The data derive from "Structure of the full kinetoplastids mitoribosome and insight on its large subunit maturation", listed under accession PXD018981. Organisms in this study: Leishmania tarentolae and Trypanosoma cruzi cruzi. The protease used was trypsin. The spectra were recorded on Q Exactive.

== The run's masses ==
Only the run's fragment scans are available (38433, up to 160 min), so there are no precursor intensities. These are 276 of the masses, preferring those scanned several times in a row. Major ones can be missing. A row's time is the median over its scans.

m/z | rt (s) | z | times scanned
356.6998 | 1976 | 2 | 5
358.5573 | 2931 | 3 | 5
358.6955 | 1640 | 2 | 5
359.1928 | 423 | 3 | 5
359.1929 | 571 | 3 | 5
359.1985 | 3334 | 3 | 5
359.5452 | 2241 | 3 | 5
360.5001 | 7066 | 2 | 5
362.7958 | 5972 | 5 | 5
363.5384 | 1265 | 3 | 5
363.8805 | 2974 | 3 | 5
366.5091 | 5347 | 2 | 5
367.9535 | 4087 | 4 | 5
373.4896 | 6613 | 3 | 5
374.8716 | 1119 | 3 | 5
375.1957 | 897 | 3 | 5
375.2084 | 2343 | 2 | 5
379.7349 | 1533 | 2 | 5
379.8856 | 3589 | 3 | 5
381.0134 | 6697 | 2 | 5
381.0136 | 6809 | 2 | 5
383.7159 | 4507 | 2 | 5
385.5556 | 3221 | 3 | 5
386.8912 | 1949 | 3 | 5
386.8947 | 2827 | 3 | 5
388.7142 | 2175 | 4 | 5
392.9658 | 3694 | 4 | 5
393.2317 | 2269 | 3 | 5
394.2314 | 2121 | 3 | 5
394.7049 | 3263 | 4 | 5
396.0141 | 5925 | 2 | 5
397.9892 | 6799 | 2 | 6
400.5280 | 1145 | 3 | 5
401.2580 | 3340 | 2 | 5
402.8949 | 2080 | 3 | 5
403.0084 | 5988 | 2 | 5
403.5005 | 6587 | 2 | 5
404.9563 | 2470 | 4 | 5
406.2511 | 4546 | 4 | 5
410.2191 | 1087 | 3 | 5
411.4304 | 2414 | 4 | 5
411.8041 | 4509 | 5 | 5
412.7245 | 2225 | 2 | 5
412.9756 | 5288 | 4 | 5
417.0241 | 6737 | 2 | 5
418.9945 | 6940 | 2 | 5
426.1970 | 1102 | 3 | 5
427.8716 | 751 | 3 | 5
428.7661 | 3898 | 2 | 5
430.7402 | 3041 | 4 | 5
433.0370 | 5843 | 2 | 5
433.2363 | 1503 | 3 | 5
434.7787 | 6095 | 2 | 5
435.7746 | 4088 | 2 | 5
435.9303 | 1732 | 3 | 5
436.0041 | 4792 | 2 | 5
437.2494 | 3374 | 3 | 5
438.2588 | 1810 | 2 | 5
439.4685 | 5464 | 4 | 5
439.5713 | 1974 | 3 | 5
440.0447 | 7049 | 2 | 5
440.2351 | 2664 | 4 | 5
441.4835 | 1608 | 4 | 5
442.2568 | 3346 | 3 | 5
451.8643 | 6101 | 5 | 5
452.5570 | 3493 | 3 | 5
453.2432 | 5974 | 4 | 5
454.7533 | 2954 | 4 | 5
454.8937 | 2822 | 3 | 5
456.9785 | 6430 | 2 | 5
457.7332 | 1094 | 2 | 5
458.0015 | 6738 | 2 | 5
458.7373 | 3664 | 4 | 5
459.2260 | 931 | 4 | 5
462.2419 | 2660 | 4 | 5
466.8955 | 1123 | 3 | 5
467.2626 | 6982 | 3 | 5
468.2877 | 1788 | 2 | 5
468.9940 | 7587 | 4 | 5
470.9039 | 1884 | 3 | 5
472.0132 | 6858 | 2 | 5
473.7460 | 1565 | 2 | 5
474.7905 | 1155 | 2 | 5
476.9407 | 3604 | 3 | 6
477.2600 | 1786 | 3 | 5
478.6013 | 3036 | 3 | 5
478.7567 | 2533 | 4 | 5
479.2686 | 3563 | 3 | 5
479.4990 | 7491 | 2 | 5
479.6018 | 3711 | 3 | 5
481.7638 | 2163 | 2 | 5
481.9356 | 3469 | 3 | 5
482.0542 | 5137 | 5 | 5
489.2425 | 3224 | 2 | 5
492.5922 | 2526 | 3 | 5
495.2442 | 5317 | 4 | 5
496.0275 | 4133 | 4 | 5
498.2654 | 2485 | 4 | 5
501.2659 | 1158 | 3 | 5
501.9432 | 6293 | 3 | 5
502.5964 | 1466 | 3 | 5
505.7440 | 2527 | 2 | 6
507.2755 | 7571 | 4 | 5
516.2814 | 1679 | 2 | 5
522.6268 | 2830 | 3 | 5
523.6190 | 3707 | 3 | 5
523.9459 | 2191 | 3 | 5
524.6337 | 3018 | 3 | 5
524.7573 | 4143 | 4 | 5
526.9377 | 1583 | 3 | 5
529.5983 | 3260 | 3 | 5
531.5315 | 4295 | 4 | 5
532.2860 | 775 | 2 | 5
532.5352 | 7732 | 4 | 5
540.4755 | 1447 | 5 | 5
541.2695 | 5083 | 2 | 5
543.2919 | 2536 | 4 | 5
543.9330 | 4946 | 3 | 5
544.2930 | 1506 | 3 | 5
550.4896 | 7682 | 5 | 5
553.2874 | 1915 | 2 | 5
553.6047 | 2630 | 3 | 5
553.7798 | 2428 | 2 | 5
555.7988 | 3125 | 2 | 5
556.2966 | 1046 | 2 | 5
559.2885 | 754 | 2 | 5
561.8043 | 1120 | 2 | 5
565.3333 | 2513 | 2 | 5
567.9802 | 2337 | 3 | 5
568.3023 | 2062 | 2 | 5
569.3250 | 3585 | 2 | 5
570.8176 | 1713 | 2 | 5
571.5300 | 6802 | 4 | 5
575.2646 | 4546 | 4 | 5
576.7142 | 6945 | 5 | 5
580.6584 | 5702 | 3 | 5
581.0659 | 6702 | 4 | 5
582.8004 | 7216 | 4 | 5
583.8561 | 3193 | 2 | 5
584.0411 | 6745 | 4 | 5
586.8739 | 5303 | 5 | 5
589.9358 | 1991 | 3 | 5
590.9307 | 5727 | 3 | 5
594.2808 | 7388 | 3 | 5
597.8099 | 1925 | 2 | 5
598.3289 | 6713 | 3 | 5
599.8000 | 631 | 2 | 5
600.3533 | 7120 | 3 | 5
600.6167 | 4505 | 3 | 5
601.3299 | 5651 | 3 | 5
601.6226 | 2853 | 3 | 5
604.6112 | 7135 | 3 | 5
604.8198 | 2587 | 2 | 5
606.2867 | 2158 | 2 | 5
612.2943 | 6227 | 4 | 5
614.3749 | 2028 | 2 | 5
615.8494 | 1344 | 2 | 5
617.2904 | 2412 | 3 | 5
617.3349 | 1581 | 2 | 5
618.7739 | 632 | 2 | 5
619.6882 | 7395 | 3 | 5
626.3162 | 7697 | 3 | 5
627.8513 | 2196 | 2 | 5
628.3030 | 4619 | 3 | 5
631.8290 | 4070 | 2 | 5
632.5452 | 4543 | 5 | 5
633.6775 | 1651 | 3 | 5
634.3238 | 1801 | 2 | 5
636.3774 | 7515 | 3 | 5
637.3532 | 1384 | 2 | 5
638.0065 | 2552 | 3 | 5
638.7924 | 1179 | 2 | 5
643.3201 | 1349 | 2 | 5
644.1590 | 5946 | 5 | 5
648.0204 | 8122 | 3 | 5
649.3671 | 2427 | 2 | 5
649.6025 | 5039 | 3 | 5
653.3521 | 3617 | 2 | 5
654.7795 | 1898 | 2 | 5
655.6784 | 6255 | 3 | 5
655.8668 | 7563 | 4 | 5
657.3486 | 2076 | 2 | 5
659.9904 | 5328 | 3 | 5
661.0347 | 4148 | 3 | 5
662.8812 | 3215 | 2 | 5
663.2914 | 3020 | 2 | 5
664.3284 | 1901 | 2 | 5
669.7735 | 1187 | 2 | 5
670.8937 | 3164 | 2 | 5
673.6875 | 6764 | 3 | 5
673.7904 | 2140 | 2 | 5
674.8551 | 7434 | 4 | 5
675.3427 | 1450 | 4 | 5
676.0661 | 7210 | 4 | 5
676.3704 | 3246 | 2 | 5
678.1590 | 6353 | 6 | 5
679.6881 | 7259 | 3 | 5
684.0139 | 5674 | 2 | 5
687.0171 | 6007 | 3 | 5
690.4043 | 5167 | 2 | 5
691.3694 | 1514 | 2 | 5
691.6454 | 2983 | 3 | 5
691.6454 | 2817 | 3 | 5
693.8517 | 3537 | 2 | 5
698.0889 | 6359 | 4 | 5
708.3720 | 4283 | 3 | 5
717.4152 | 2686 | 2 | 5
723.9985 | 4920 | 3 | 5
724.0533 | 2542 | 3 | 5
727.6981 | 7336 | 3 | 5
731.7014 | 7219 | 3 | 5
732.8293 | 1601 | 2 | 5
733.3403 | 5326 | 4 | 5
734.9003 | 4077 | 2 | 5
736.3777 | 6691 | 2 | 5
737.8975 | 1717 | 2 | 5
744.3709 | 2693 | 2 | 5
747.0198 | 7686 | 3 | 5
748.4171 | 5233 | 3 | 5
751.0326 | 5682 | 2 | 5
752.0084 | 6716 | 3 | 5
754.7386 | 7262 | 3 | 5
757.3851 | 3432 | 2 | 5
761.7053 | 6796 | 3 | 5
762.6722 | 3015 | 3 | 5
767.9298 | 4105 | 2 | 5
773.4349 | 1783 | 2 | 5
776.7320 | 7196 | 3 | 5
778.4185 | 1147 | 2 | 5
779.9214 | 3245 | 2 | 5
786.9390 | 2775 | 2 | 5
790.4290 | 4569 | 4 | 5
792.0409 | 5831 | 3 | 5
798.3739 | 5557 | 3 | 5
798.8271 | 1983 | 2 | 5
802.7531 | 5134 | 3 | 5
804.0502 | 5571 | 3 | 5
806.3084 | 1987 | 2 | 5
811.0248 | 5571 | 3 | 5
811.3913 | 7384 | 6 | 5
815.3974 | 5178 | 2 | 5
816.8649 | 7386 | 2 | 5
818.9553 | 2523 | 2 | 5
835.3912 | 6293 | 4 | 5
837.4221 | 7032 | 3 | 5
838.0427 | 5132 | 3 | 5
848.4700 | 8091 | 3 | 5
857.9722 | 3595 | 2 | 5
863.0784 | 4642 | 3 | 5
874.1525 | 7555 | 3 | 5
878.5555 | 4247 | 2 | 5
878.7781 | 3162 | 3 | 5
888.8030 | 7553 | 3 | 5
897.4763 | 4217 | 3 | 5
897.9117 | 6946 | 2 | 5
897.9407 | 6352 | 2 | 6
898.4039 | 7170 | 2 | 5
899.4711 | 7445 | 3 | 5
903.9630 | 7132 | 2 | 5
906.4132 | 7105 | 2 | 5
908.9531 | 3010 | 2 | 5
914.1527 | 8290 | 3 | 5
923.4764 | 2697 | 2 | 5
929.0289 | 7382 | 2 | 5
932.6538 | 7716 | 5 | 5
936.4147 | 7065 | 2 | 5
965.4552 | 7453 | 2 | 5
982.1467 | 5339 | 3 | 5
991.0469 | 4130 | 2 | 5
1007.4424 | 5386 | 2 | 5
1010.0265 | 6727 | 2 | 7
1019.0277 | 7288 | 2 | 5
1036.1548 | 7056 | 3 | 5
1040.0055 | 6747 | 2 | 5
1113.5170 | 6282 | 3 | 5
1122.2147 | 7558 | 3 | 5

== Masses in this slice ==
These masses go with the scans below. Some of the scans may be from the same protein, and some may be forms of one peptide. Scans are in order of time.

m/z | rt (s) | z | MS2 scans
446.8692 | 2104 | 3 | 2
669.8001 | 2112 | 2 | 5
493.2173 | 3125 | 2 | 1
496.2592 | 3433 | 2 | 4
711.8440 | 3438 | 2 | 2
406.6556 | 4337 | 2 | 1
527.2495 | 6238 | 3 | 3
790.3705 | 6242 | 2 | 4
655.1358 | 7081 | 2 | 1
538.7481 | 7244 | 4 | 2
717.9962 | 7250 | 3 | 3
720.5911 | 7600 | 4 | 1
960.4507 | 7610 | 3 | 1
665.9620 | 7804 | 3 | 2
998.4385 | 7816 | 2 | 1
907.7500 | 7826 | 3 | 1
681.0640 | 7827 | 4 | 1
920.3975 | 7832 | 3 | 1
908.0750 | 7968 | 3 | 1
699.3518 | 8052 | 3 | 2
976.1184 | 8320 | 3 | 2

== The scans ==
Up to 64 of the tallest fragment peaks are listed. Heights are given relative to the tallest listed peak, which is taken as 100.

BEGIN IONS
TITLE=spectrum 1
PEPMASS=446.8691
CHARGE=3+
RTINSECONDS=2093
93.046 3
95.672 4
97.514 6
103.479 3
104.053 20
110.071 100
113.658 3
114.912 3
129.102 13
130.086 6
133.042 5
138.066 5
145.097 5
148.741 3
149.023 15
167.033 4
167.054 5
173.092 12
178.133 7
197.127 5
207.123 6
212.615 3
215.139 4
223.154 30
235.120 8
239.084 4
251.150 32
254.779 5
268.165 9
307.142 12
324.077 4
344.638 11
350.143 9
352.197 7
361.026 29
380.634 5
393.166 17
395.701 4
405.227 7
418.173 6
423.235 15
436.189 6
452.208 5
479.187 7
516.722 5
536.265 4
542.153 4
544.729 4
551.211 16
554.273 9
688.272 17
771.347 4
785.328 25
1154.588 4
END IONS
Annotation:
307.142,y_2 +C(cam)K
436.189,y_3 +E
551.211,y_4 +D
688.272,y_5 +H
344.638,y_5²⁺
785.328,y_6 +P
393.166,y_6²⁺
544.729,y_9²⁺ +TAM
251.150,b_2 +HL
352.197,b_3 +T
423.235,b_4 +A
554.273,b_5 +M
452.208,b_8²⁺ +PHD
129.102,y_1-H2O
130.086,y_1-NH3
418.173,y_3-H2O
405.227,b_4-H2O
536.265,b_5-H2O
223.154,a_2
145.097,int. TA-CO
173.092,int. TA
197.127,int. LT-H2O
207.123,int. PH-CO
215.139,int. LT
235.120,int. PH
350.143,int. PHD
479.187,int. PHDE
104.053,imm. M
110.071,imm. H
133.042,imm. C(cam)
Proposed peptide: HLTAMPHDEC(cam)K
Certainty: almost certain

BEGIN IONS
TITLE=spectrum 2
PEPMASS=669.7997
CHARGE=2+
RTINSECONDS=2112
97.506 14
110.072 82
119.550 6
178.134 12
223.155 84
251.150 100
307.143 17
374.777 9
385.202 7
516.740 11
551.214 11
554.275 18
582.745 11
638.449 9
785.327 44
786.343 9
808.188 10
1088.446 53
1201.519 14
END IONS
Same neutral mass as scan 1, in a different charge state and at about the same time. Recurring here: scan 1's b_2, b_5, y_2, y_4 and y_6.
Annotation:
307.143,y_2 +C(cam)K
551.214,y_4 +DE
785.327,y_6 +PH
1088.446,y_9 +TAM
1201.519,y_10 +L
251.150,b_2 +HL
554.275,b_5 +TAM
516.740,b_9²⁺
223.155,a_2
110.072,imm. H
Proposed peptide: HLTAMPHDEC(cam)K
Certainty: almost certain

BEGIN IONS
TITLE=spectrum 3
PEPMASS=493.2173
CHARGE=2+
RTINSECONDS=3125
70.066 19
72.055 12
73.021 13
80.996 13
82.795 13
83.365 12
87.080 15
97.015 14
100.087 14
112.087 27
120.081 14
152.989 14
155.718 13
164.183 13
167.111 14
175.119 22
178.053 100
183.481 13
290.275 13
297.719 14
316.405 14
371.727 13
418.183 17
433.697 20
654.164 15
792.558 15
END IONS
Annotation: -
Proposed peptide: no reliable match

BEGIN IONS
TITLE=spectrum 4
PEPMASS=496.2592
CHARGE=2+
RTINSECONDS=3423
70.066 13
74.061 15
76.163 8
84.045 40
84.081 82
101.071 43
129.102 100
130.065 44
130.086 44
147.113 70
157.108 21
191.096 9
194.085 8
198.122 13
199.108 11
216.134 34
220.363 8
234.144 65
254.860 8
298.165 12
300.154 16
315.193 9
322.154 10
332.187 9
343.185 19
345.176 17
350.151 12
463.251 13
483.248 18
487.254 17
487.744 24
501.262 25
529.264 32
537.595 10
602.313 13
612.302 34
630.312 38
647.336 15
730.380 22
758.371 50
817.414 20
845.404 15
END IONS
Annotation:
147.113,y_1 +K
234.144,y_2 +S
463.251,y_4 +TQ
343.185,b_2 +RW
529.264,b_3 +W
630.312,b_4 +T
758.371,b_5 +Q
845.404,b_6 +S
129.102,y_1-H2O
130.086,y_1-NH3
216.134,y_2-H2O
345.176,y_3-NH3
612.302,b_4-H2O
315.193,a_2
730.380,a_5
817.414,a_6
487.254,p-H2O²⁺
487.744,p-NH3²⁺
74.061,imm. T
84.045,imm. Q-NH3
84.081,imm. K-NH3
101.071,imm. Q
Proposed peptide: RWWTQSK
Certainty: almost certain

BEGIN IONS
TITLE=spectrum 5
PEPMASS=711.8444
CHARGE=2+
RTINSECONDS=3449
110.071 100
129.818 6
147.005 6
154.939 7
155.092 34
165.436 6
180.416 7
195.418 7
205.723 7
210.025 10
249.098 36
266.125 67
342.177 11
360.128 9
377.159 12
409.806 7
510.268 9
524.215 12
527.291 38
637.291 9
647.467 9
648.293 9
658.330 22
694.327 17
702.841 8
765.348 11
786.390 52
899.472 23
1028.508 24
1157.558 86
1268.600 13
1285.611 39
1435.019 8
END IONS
Annotation:
527.291,y_5
658.330,y_6 +M
786.390,y_8 +GA
899.472,y_9 +L
1028.508,y_10 +E
1157.558,y_11 +E
1285.611,y_12 +Q
266.125,b_2 +HQ
637.291,b_5 +EEL
765.348,b_7 +GA
342.177,y_3-NH3
510.268,y_5-NH3
1268.600,y_12-NH3
249.098,b_2-NH3
377.159,b_3-H2O
702.841,p-H2O²⁺
110.071,imm. H
Proposed peptide: HQEELGAMPAPSR
Certainty: almost certain

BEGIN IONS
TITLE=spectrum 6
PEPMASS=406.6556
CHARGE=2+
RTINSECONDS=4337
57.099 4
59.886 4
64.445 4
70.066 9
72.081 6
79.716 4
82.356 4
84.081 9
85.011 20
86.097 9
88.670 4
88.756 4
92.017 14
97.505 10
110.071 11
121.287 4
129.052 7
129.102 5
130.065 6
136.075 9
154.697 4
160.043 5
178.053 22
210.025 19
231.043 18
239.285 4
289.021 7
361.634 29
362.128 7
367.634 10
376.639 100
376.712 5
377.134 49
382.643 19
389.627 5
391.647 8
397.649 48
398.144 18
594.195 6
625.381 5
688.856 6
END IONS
Annotation: -
Proposed peptide: unidentified

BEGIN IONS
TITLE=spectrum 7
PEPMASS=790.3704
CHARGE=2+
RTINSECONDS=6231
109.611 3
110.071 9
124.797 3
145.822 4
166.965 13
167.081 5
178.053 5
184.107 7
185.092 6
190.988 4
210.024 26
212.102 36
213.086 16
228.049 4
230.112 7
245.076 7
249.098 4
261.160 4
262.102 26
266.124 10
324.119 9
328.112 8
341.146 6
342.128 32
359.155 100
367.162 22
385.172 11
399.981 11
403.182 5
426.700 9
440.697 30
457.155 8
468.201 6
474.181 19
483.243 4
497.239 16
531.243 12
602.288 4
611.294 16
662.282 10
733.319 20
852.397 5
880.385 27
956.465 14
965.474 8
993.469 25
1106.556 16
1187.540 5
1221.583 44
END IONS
Annotation:
262.102,y_2 +NE
359.155,y_3 +P
474.181,y_4 +D
266.124,b_2 +HQ
403.182,b_3 +H
531.243,b_4 +Q
662.282,b_5 +M
733.319,b_6 +A
367.162,b_6²⁺
880.385,b_7 +F
440.697,b_7²⁺
993.469,b_8 +L
497.239,b_8²⁺
1106.556,b_9 +L
1221.583,b_10 +D
611.294,b_10²⁺
245.076,y_2-NH3
341.146,y_3-H2O
342.128,y_3-NH3
457.155,y_4-NH3
249.098,b_2-NH3
385.172,b_3-H2O
602.288,b_10-H2O²⁺
852.397,a_7
965.474,a_8
184.107,int. PN-CO
185.092,int. DP-CO
212.102,int. PN
213.086,int. DP
261.160,int. FL
468.201,int. HQMA
110.071,imm. H
Proposed peptide: HQHQMAFLLDPNE
Certainty: almost certain

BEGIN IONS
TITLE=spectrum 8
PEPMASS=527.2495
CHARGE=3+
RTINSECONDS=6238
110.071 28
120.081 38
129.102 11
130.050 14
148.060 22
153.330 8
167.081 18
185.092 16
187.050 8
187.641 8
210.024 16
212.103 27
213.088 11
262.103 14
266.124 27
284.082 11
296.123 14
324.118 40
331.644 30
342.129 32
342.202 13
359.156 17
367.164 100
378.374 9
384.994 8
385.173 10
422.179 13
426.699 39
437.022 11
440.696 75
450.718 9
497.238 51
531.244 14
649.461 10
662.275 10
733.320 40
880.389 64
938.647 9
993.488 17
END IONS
The same neutral mass as scan 7, in a different charge state and at about the same time. Recurring here: scan 7's b_4, b_6, b_6²⁺, b_7, b_7²⁺, b_8²⁺, y_2 and y_3.
Annotation:
148.060,y_1 +E
262.103,y_2 +N
359.156,y_3 +P
266.124,b_2 +HQ
531.244,b_4 +HQ
331.644,b_5²⁺ +M
733.320,b_6 +A
367.164,b_6²⁺
880.389,b_7 +F
440.696,b_7²⁺
497.238,b_8²⁺ +L
130.050,y_1-H2O
342.129,y_3-NH3
385.173,b_3-H2O
185.092,int. DP-CO
212.103,int. PN
213.088,int. DP
342.202,int. LLD
110.071,imm. H
120.081,imm. F
Proposed peptide: HQHQMAFLLDPNE
Certainty: almost certain

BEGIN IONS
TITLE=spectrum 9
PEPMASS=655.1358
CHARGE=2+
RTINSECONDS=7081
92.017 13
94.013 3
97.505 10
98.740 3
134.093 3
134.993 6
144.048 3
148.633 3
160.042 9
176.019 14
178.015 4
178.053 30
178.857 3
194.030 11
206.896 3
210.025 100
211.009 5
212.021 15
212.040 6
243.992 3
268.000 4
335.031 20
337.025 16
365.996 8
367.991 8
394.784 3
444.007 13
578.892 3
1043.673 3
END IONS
Annotation: -
Proposed peptide: no peptide assigned

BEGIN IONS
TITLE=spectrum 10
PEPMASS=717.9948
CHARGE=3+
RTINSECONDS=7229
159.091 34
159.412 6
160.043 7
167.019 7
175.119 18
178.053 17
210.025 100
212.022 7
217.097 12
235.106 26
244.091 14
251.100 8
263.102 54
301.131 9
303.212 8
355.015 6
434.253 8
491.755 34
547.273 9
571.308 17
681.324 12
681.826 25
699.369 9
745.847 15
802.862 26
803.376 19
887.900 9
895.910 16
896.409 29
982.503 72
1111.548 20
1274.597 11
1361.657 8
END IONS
Annotation:
175.119,y_1 +R
303.212,y_2 +K
434.253,y_3 +M
571.308,y_4 +H
699.369,y_5 +Q
982.503,y_7 +PW
491.755,y_7²⁺
1111.548,y_8 +E
1274.597,y_9 +Y
1361.657,y_10 +S
681.324,y_10²⁺
745.847,y_11²⁺ +E
802.862,y_12²⁺ +N
895.910,y_13²⁺ +W
263.102,b_2 +FD
547.273,y_8-H2O²⁺
235.106,a_2
244.091,int. NE
251.100,int. SY
301.131,int. WN
159.091,imm. W
896.409,y_13²⁺ iso1
Proposed peptide: FDVWNESYEPWQHMKR
Certainty: almost certain

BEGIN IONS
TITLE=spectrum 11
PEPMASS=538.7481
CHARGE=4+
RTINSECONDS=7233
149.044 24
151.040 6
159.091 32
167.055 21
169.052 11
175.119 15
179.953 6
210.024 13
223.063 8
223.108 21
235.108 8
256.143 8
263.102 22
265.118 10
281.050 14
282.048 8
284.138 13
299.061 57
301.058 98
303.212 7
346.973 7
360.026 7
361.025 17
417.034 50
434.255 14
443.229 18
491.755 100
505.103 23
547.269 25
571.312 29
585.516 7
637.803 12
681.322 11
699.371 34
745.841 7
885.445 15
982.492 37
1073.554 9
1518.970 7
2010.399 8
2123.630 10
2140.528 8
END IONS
The same neutral mass as scan 10, in a different charge state and at about the same time. The peaks in common include that scan's y_2, y_3, y_4, y_5, y_7, y_7²⁺, y_10²⁺ and y_11²⁺.
Annotation:
175.119,y_1 +R
303.212,y_2 +K
434.255,y_3 +M
571.312,y_4 +H
699.371,y_5 +Q
885.445,y_6 +W
443.229,y_6²⁺
982.492,y_7 +P
491.755,y_7²⁺
637.803,y_9²⁺ +YE
681.322,y_10²⁺ +S
745.841,y_11²⁺ +E
263.102,b_2 +FD
547.269,y_8-H2O²⁺
235.108,a_2
256.143,int. PW-CO
284.138,int. PW
159.091,imm. W
Proposed peptide: FDVWNESYEPWQHMKR
Certainty: almost certain

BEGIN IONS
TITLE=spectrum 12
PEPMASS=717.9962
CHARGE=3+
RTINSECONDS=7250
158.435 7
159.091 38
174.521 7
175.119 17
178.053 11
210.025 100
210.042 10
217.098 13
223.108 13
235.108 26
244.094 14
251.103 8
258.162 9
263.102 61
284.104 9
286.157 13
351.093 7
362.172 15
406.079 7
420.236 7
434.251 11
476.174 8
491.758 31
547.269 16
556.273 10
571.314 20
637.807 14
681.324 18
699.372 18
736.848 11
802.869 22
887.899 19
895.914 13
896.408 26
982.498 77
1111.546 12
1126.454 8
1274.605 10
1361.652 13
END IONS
The same neutral mass as scan 11, in a different charge state and at about the same time. Shared peaks include that scan's y_1, y_3, y_4, y_5, y_7, y_7²⁺, y_9²⁺ and y_10²⁺.
Annotation:
175.119,y_1 +R
434.251,y_3 +MK
571.314,y_4 +H
286.157,y_4²⁺
699.372,y_5 +Q
982.498,y_7 +PW
491.758,y_7²⁺
1111.546,y_8 +E
556.273,y_8²⁺
1274.605,y_9 +Y
637.807,y_9²⁺
1361.652,y_10 +S
681.324,y_10²⁺
802.869,y_12²⁺ +NE
895.914,y_13²⁺ +W
263.102,b_2 +FD
362.172,b_3 +V
547.269,y_8-H2O²⁺
736.848,y_11-H2O²⁺
235.108,a_2
223.108,int. SY-CO
244.094,int. NE
251.103,int. SY
159.091,imm. W
896.408,y_13²⁺ iso1
Proposed peptide: FDVWNESYEPWQHMKR
Certainty: almost certain

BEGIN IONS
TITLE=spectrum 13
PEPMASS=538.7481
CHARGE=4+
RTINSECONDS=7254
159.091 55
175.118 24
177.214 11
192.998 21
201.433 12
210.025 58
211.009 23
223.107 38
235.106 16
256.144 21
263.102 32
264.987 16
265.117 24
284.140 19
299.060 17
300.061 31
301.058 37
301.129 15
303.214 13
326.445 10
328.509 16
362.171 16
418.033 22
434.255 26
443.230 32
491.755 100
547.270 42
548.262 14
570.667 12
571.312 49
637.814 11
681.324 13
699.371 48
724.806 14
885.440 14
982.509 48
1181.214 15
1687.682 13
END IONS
The same precursor as scan 11 and at about the same time. Shared peaks include that scan's y_3, y_4, y_5, y_6²⁺, y_7, y_7²⁺, y_9²⁺ and y_10²⁺.
Annotation:
175.118,y_1 +R
303.214,y_2 +K
434.255,y_3 +M
571.312,y_4 +H
699.371,y_5 +Q
443.230,y_6²⁺ +W
982.509,y_7 +P
491.755,y_7²⁺
637.814,y_9²⁺ +YE
681.324,y_10²⁺ +S
263.102,b_2 +FD
362.171,b_3 +V
547.270,y_8-H2O²⁺
235.106,a_2
256.144,int. PW-CO
284.140,int. PW
301.129,int. WN
159.091,imm. W
Proposed peptide: FDVWNESYEPWQHMKR
Certainty: almost certain

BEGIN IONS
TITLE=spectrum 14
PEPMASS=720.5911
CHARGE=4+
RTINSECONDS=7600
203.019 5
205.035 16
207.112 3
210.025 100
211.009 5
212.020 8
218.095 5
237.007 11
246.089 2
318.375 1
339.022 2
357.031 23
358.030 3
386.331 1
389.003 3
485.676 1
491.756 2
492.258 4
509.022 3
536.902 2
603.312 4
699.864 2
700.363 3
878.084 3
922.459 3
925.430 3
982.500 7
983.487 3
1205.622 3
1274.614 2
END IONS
Annotation:
982.500,y_7
491.756,y_7²⁺
1274.614,y_9 +YE
878.084,y_21³⁺
246.089,b_2 +NM
218.095,a_2
492.258,y_7²⁺ iso1
Proposed peptide: NMGVAPRFDVWNESYEPWQHMKR with an M+2 precursor
Certainty: about even

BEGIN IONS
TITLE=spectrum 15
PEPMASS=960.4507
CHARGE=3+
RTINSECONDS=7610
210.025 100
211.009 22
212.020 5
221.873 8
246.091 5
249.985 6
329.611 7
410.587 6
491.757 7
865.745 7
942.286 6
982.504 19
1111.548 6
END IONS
Annotation:
982.504,y_7
491.757,y_7²⁺
1111.548,y_8 +E
246.091,b_2 +NM
Proposed peptide: NMGVAPRFDVWNESYEPWQHMKR with an M+2 precursor
Certainty: about even

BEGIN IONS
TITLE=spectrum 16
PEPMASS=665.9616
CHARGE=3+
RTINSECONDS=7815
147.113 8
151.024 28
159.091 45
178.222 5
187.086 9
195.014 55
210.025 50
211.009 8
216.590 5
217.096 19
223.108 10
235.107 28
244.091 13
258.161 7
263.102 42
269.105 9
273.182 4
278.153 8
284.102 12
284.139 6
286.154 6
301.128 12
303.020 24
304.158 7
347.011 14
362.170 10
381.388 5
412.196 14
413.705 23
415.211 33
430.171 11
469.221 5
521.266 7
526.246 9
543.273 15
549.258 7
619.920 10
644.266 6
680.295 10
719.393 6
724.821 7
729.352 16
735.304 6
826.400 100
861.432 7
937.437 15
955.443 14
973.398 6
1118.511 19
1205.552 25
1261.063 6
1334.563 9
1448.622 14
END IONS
Against scan 10, the neutral mass is about 156.10 Da lighter. Recurring here: scan 10's b_2. Shifted by that mass: that scan's y_2 to 147.113 (y_1 here), y_3 to 278.153 (y_2 here), y_4 to 415.211 (y_3 here), y_5 to 543.273 (y_4 here), y_7 to 826.400 (y_6 here).
Annotation:
147.113,y_1 +K
278.153,y_2 +M
415.211,y_3 +H
543.273,y_4 +Q
729.352,y_5 +W
826.400,y_6 +P
413.705,y_6²⁺
955.443,y_7 +E
1118.511,y_8 +Y
1205.552,y_9 +S
1334.563,y_10 +E
1448.622,y_11 +N
724.821,y_11²⁺
263.102,b_2 +FD
362.170,b_3 +V
526.246,y_4-NH3
937.437,y_7-H2O
469.221,y_7-H2O²⁺
235.107,a_2
244.091,int. NE
258.161,int. VW-CO
269.105,int. HM
284.139,int. PW
286.154,int. VW
301.128,int. WN
412.196,int. PWQ
430.171,int. WNE
549.258,int. PWQH
680.295,int. PWQHM
159.091,imm. W
Proposed peptide: FDVWNESYEPWQHMK
Certainty: almost certain

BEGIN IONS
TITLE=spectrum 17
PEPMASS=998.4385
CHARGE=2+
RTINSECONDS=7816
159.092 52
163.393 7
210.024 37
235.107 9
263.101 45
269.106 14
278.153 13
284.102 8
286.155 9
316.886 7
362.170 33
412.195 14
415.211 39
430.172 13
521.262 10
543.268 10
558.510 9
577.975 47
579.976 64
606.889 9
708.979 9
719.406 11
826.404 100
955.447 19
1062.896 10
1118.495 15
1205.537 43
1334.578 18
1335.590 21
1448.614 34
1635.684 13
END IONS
Same neutral mass as scan 16, in a different charge state and at about the same time. Shared peaks include that scan's y_3, y_4, y_6, y_7, y_8, y_9, y_10 and y_11.
Annotation:
278.153,y_2 +MK
415.211,y_3 +H
543.268,y_4 +Q
826.404,y_6 +PW
955.447,y_7 +E
1118.495,y_8 +Y
1205.537,y_9 +S
1334.578,y_10 +E
1448.614,y_11 +N
263.101,b_2 +FD
362.170,b_3 +V
235.107,a_2
269.106,int. HM
286.155,int. VW
412.195,int. PWQ
430.172,int. WNE
159.092,imm. W
1335.590,y_10 iso1
Proposed peptide: FDVWNESYEPWQHMK
Certainty: almost certain

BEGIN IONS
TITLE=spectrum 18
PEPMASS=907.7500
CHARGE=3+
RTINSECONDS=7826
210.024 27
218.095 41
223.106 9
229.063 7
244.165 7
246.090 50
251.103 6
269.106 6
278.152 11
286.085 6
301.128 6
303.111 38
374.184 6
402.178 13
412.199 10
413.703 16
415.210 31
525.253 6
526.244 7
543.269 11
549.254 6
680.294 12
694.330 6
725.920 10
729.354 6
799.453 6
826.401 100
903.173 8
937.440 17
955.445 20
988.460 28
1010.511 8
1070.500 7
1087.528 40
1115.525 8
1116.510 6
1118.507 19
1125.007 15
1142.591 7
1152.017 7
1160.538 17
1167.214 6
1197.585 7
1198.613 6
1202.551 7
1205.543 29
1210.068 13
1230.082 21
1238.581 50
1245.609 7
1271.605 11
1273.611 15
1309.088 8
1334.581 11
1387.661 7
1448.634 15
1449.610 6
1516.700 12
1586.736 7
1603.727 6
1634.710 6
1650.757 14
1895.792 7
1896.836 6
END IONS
Relative to scan 16, this peptide measures about 725.37 Da heavier. Shared peaks include that scan's y_5, y_6, y_6²⁺, y_7, y_8, y_9, y_10 and y_11. Moved by the same mass: that scan's b_2 to 988.460 (b_9 here), b_3 to 1087.528 (b_10 here).
Annotation:
278.152,y_2 +MK
415.210,y_3 +H
543.269,y_4 +Q
729.354,y_5 +W
826.401,y_6 +P
413.703,y_6²⁺
955.445,y_7 +E
1118.507,y_8 +Y
1205.543,y_9 +S
1334.581,y_10 +E
1448.634,y_11 +N
1634.710,y_12 +W
1125.007,y_17²⁺
1160.538,y_18²⁺ +A
1210.068,y_19²⁺ +V
1238.581,y_20²⁺ +G
246.090,b_2 +NM
303.111,b_3 +G
402.178,b_4 +V
988.460,b_9
1087.528,b_10 +V
1273.611,b_11 +W
1387.661,b_12 +N
694.330,b_12²⁺
1516.700,b_13 +E
1603.727,b_14 +S
526.244,y_4-NH3
937.440,y_7-H2O
1116.510,y_17-NH3²⁺
1152.017,y_18-NH3²⁺
1230.082,y_20-NH3²⁺
229.063,b_2-NH3
286.085,b_3-NH3
1070.500,b_10-NH3
218.095,a_2
374.184,a_4
223.106,int. SY-CO
251.103,int. SY
269.106,int. HM
301.128,int. WN
412.199,int. PWQ
549.254,int. PWQH
680.294,int. PWQHM
Proposed peptide: NMGVAPRFDVWNESYEPWQHMK
Certainty: almost certain

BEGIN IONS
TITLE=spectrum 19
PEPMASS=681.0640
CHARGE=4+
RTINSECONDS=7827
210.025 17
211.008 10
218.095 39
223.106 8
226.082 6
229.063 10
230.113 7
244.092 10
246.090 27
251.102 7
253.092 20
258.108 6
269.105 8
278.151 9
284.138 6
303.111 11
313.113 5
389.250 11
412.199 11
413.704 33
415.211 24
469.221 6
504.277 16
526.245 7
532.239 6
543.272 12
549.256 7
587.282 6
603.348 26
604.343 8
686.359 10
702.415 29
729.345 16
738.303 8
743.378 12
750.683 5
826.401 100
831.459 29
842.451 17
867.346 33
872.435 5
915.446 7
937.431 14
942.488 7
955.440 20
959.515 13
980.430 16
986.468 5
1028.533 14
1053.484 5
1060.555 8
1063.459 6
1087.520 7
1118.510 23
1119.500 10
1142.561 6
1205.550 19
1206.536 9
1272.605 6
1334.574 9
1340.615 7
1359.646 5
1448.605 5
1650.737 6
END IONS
Same neutral mass as scan 18, in a different charge state and at about the same time. The peaks in common include scan 18's y_5, y_6, y_6²⁺, y_7, y_8, y_9, y_10 and y_11.
Annotation:
278.151,y_2 +MK
415.211,y_3 +H
543.272,y_4 +Q
729.345,y_5 +W
826.401,y_6 +P
413.704,y_6²⁺
955.440,y_7 +E
1118.510,y_8 +Y
1205.550,y_9 +S
1334.574,y_10 +E
1448.605,y_11 +N
246.090,b_2 +NM
303.111,b_3 +G
1087.520,b_10
526.245,y_4-NH3
937.431,y_7-H2O
469.221,y_7-H2O²⁺
229.063,b_2-NH3
218.095,a_2
223.106,int. SY-CO
226.082,int. NE-H2O
244.092,int. NE
251.102,int. SY
269.105,int. HM
284.138,int. PW
412.199,int. PWQ
549.256,int. PWQH
Proposed peptide: NMGVAPRFDVWNESYEPWQHMK
Certainty: almost certain

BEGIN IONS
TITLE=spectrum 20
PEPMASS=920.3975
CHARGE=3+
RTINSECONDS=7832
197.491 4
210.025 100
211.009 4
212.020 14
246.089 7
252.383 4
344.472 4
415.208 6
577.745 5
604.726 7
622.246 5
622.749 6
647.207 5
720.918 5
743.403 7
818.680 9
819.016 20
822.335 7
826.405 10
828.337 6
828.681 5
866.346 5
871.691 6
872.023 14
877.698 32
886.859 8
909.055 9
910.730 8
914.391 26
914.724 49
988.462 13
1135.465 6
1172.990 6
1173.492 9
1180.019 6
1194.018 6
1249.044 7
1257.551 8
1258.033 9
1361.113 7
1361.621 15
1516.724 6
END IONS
Annotation:
415.208,y_3 +HMK
826.405,y_6 +PWQ
622.246,y_9²⁺ +SYE(ca)
1257.551,y_20²⁺
246.089,b_2 +NM
988.462,b_9
1516.724,b_13
1172.990,b_19²⁺
1135.465,y_17-NH3²⁺
1249.044,y_20-NH3²⁺
914.391,p-H2O³⁺
914.724,p-NH3³⁺
622.749,y_9²⁺ iso1
1173.492,b_19²⁺ iso1
Proposed peptide: NMGVAPRFDVWNESYEPWQHMK with a calcium ion in place of two protons (+37.947 Da) (unlocalised)
Certainty: about even

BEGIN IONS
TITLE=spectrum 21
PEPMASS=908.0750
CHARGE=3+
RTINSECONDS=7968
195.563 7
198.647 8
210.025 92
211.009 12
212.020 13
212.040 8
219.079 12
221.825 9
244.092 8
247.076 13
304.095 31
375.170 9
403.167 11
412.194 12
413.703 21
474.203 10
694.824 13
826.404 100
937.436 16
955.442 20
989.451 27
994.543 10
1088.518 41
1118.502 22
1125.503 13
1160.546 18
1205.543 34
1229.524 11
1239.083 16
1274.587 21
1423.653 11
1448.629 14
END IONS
Against scan 18, the neutral mass is about 0.98 Da heavier. Shared peaks include that scan's y_6, y_6²⁺, y_7, y_8, y_9, y_11 and y_18²⁺. Shifted by that mass, divided by the ion's charge: scan 18's b_9 to 989.451, b_10 to 1088.518, b_11 to 1274.587, b_12²⁺ to 694.824.
Annotation:
826.404,y_6
413.703,y_6²⁺
955.442,y_7 +E
1118.502,y_8 +Y
1205.543,y_9 +S
1448.629,y_11 +NE
1160.546,y_18²⁺
247.076,b_2 +N(deam)M
304.095,b_3 +G
403.167,b_4 +V
474.203,b_5 +A
989.451,b_9
1088.518,b_10 +V
1274.587,b_11 +W
694.824,b_12²⁺ +N
937.436,y_7-H2O
219.079,a_2
375.170,a_4
244.092,int. NE
Proposed peptide: N(deam)MGVAPRFDVWNESYEPWQHMK
Certainty: almost certain

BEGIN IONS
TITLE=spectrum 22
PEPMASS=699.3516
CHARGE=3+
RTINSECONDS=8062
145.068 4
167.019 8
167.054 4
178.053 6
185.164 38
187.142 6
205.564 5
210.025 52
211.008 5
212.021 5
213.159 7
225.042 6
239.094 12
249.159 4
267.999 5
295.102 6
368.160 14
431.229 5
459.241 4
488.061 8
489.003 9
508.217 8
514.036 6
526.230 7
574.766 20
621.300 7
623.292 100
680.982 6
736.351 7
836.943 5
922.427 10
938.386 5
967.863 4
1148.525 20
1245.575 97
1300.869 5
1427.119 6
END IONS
Annotation:
459.241,y_3 +HFR
736.351,y_5 +YN
922.427,y_6 +W
1148.525,y_8 +PE
574.766,y_8²⁺
1245.575,y_9 +P
623.292,y_9²⁺
213.159,b_2 +LV
185.164,a_2
368.160,int. GFY
Proposed peptide: LVGTGFYIPPEWYNHFR
Certainty: highly likely

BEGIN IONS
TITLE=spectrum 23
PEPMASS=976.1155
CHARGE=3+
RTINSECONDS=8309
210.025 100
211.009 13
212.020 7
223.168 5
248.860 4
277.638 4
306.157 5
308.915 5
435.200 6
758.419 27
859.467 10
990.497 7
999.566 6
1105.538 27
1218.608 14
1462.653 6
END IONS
Annotation: -
Proposed peptide: none found

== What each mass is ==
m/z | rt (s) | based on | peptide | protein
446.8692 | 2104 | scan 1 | HLTAMPHDEC(cam)K | LIM zinc-binding domain-containing protein (A0A2V2WIZ8)
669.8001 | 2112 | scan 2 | HLTAMPHDEC(cam)K | LIM zinc-binding domain-containing protein (A0A2V2WIZ8)
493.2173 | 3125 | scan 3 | unassigned | -
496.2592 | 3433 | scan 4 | RWWTQSK | LIM zinc-binding domain-containing protein (A0A2V2WIZ8)
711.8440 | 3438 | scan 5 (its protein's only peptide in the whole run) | HQEELGAMPAPSR | Large ribosomal subunit protein uL29m (A0A640K7U3) (rests on one peptide)
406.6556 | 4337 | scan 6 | unassigned | -
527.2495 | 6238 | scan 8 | HQHQMAFLLDPNE | LIM zinc-binding domain-containing protein (A0A2V2WIZ8)
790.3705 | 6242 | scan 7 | HQHQMAFLLDPNE | LIM zinc-binding domain-containing protein (A0A2V2WIZ8)
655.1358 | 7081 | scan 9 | unassigned | -
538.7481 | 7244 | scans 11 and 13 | FDVWNESYEPWQHMKR | Uncharacterized protein (A0A2V2W7J2)
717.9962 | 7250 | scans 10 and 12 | FDVWNESYEPWQHMKR | Uncharacterized protein (A0A2V2W7J2)
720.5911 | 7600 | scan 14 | NMGVAPRFDVWNESYEPWQHMKR with an M+2 precursor (uncertain) | Uncharacterized protein (A0A2V2W7J2), if the peptide is right
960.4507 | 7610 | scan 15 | NMGVAPRFDVWNESYEPWQHMKR with an M+2 precursor (uncertain) | Uncharacterized protein (A0A2V2W7J2), if the peptide is right
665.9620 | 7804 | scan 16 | FDVWNESYEPWQHMK | Uncharacterized protein (A0A2V2W7J2)
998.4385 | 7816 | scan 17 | FDVWNESYEPWQHMK | Uncharacterized protein (A0A2V2W7J2)
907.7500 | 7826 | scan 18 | NMGVAPRFDVWNESYEPWQHMK | Uncharacterized protein (A0A2V2W7J2)
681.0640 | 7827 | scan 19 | NMGVAPRFDVWNESYEPWQHMK | Uncharacterized protein (A0A2V2W7J2)
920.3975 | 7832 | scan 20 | NMGVAPRFDVWNESYEPWQHMK plus a calcium ion in place of two protons (+37.947 Da), site not determined (only a guess) | Uncharacterized protein (A0A2V2W7J2), if the peptide is right
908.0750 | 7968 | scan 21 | N(deam)MGVAPRFDVWNESYEPWQHMK | Uncharacterized protein (A0A2V2W7J2)
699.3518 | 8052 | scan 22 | LVGTGFYIPPEWYNHFR | Uncharacterized protein (A0A2V2W7J2)
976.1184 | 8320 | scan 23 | unassigned | -

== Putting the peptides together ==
- Scans 1, 2, 4, 7 and 8: 3 peptides of LIM zinc-binding domain-containing protein (C3747_89g88, A0A2V2WIZ8, Trypanosoma cruzi). These scans cover residues 42-48, 51-61 and 184-196 of its 196 residues.
- Scans 10, 11, 12, 13, 16, 17, 18, 19, 21 and 22: 4 peptides of Uncharacterized protein (C3747_146g95, A0A2V2W7J2, Trypanosoma cruzi). These scans cover residues 14-36 and 40-56 of its 308 residues. Scans 14, 15 and 20 may belong here too.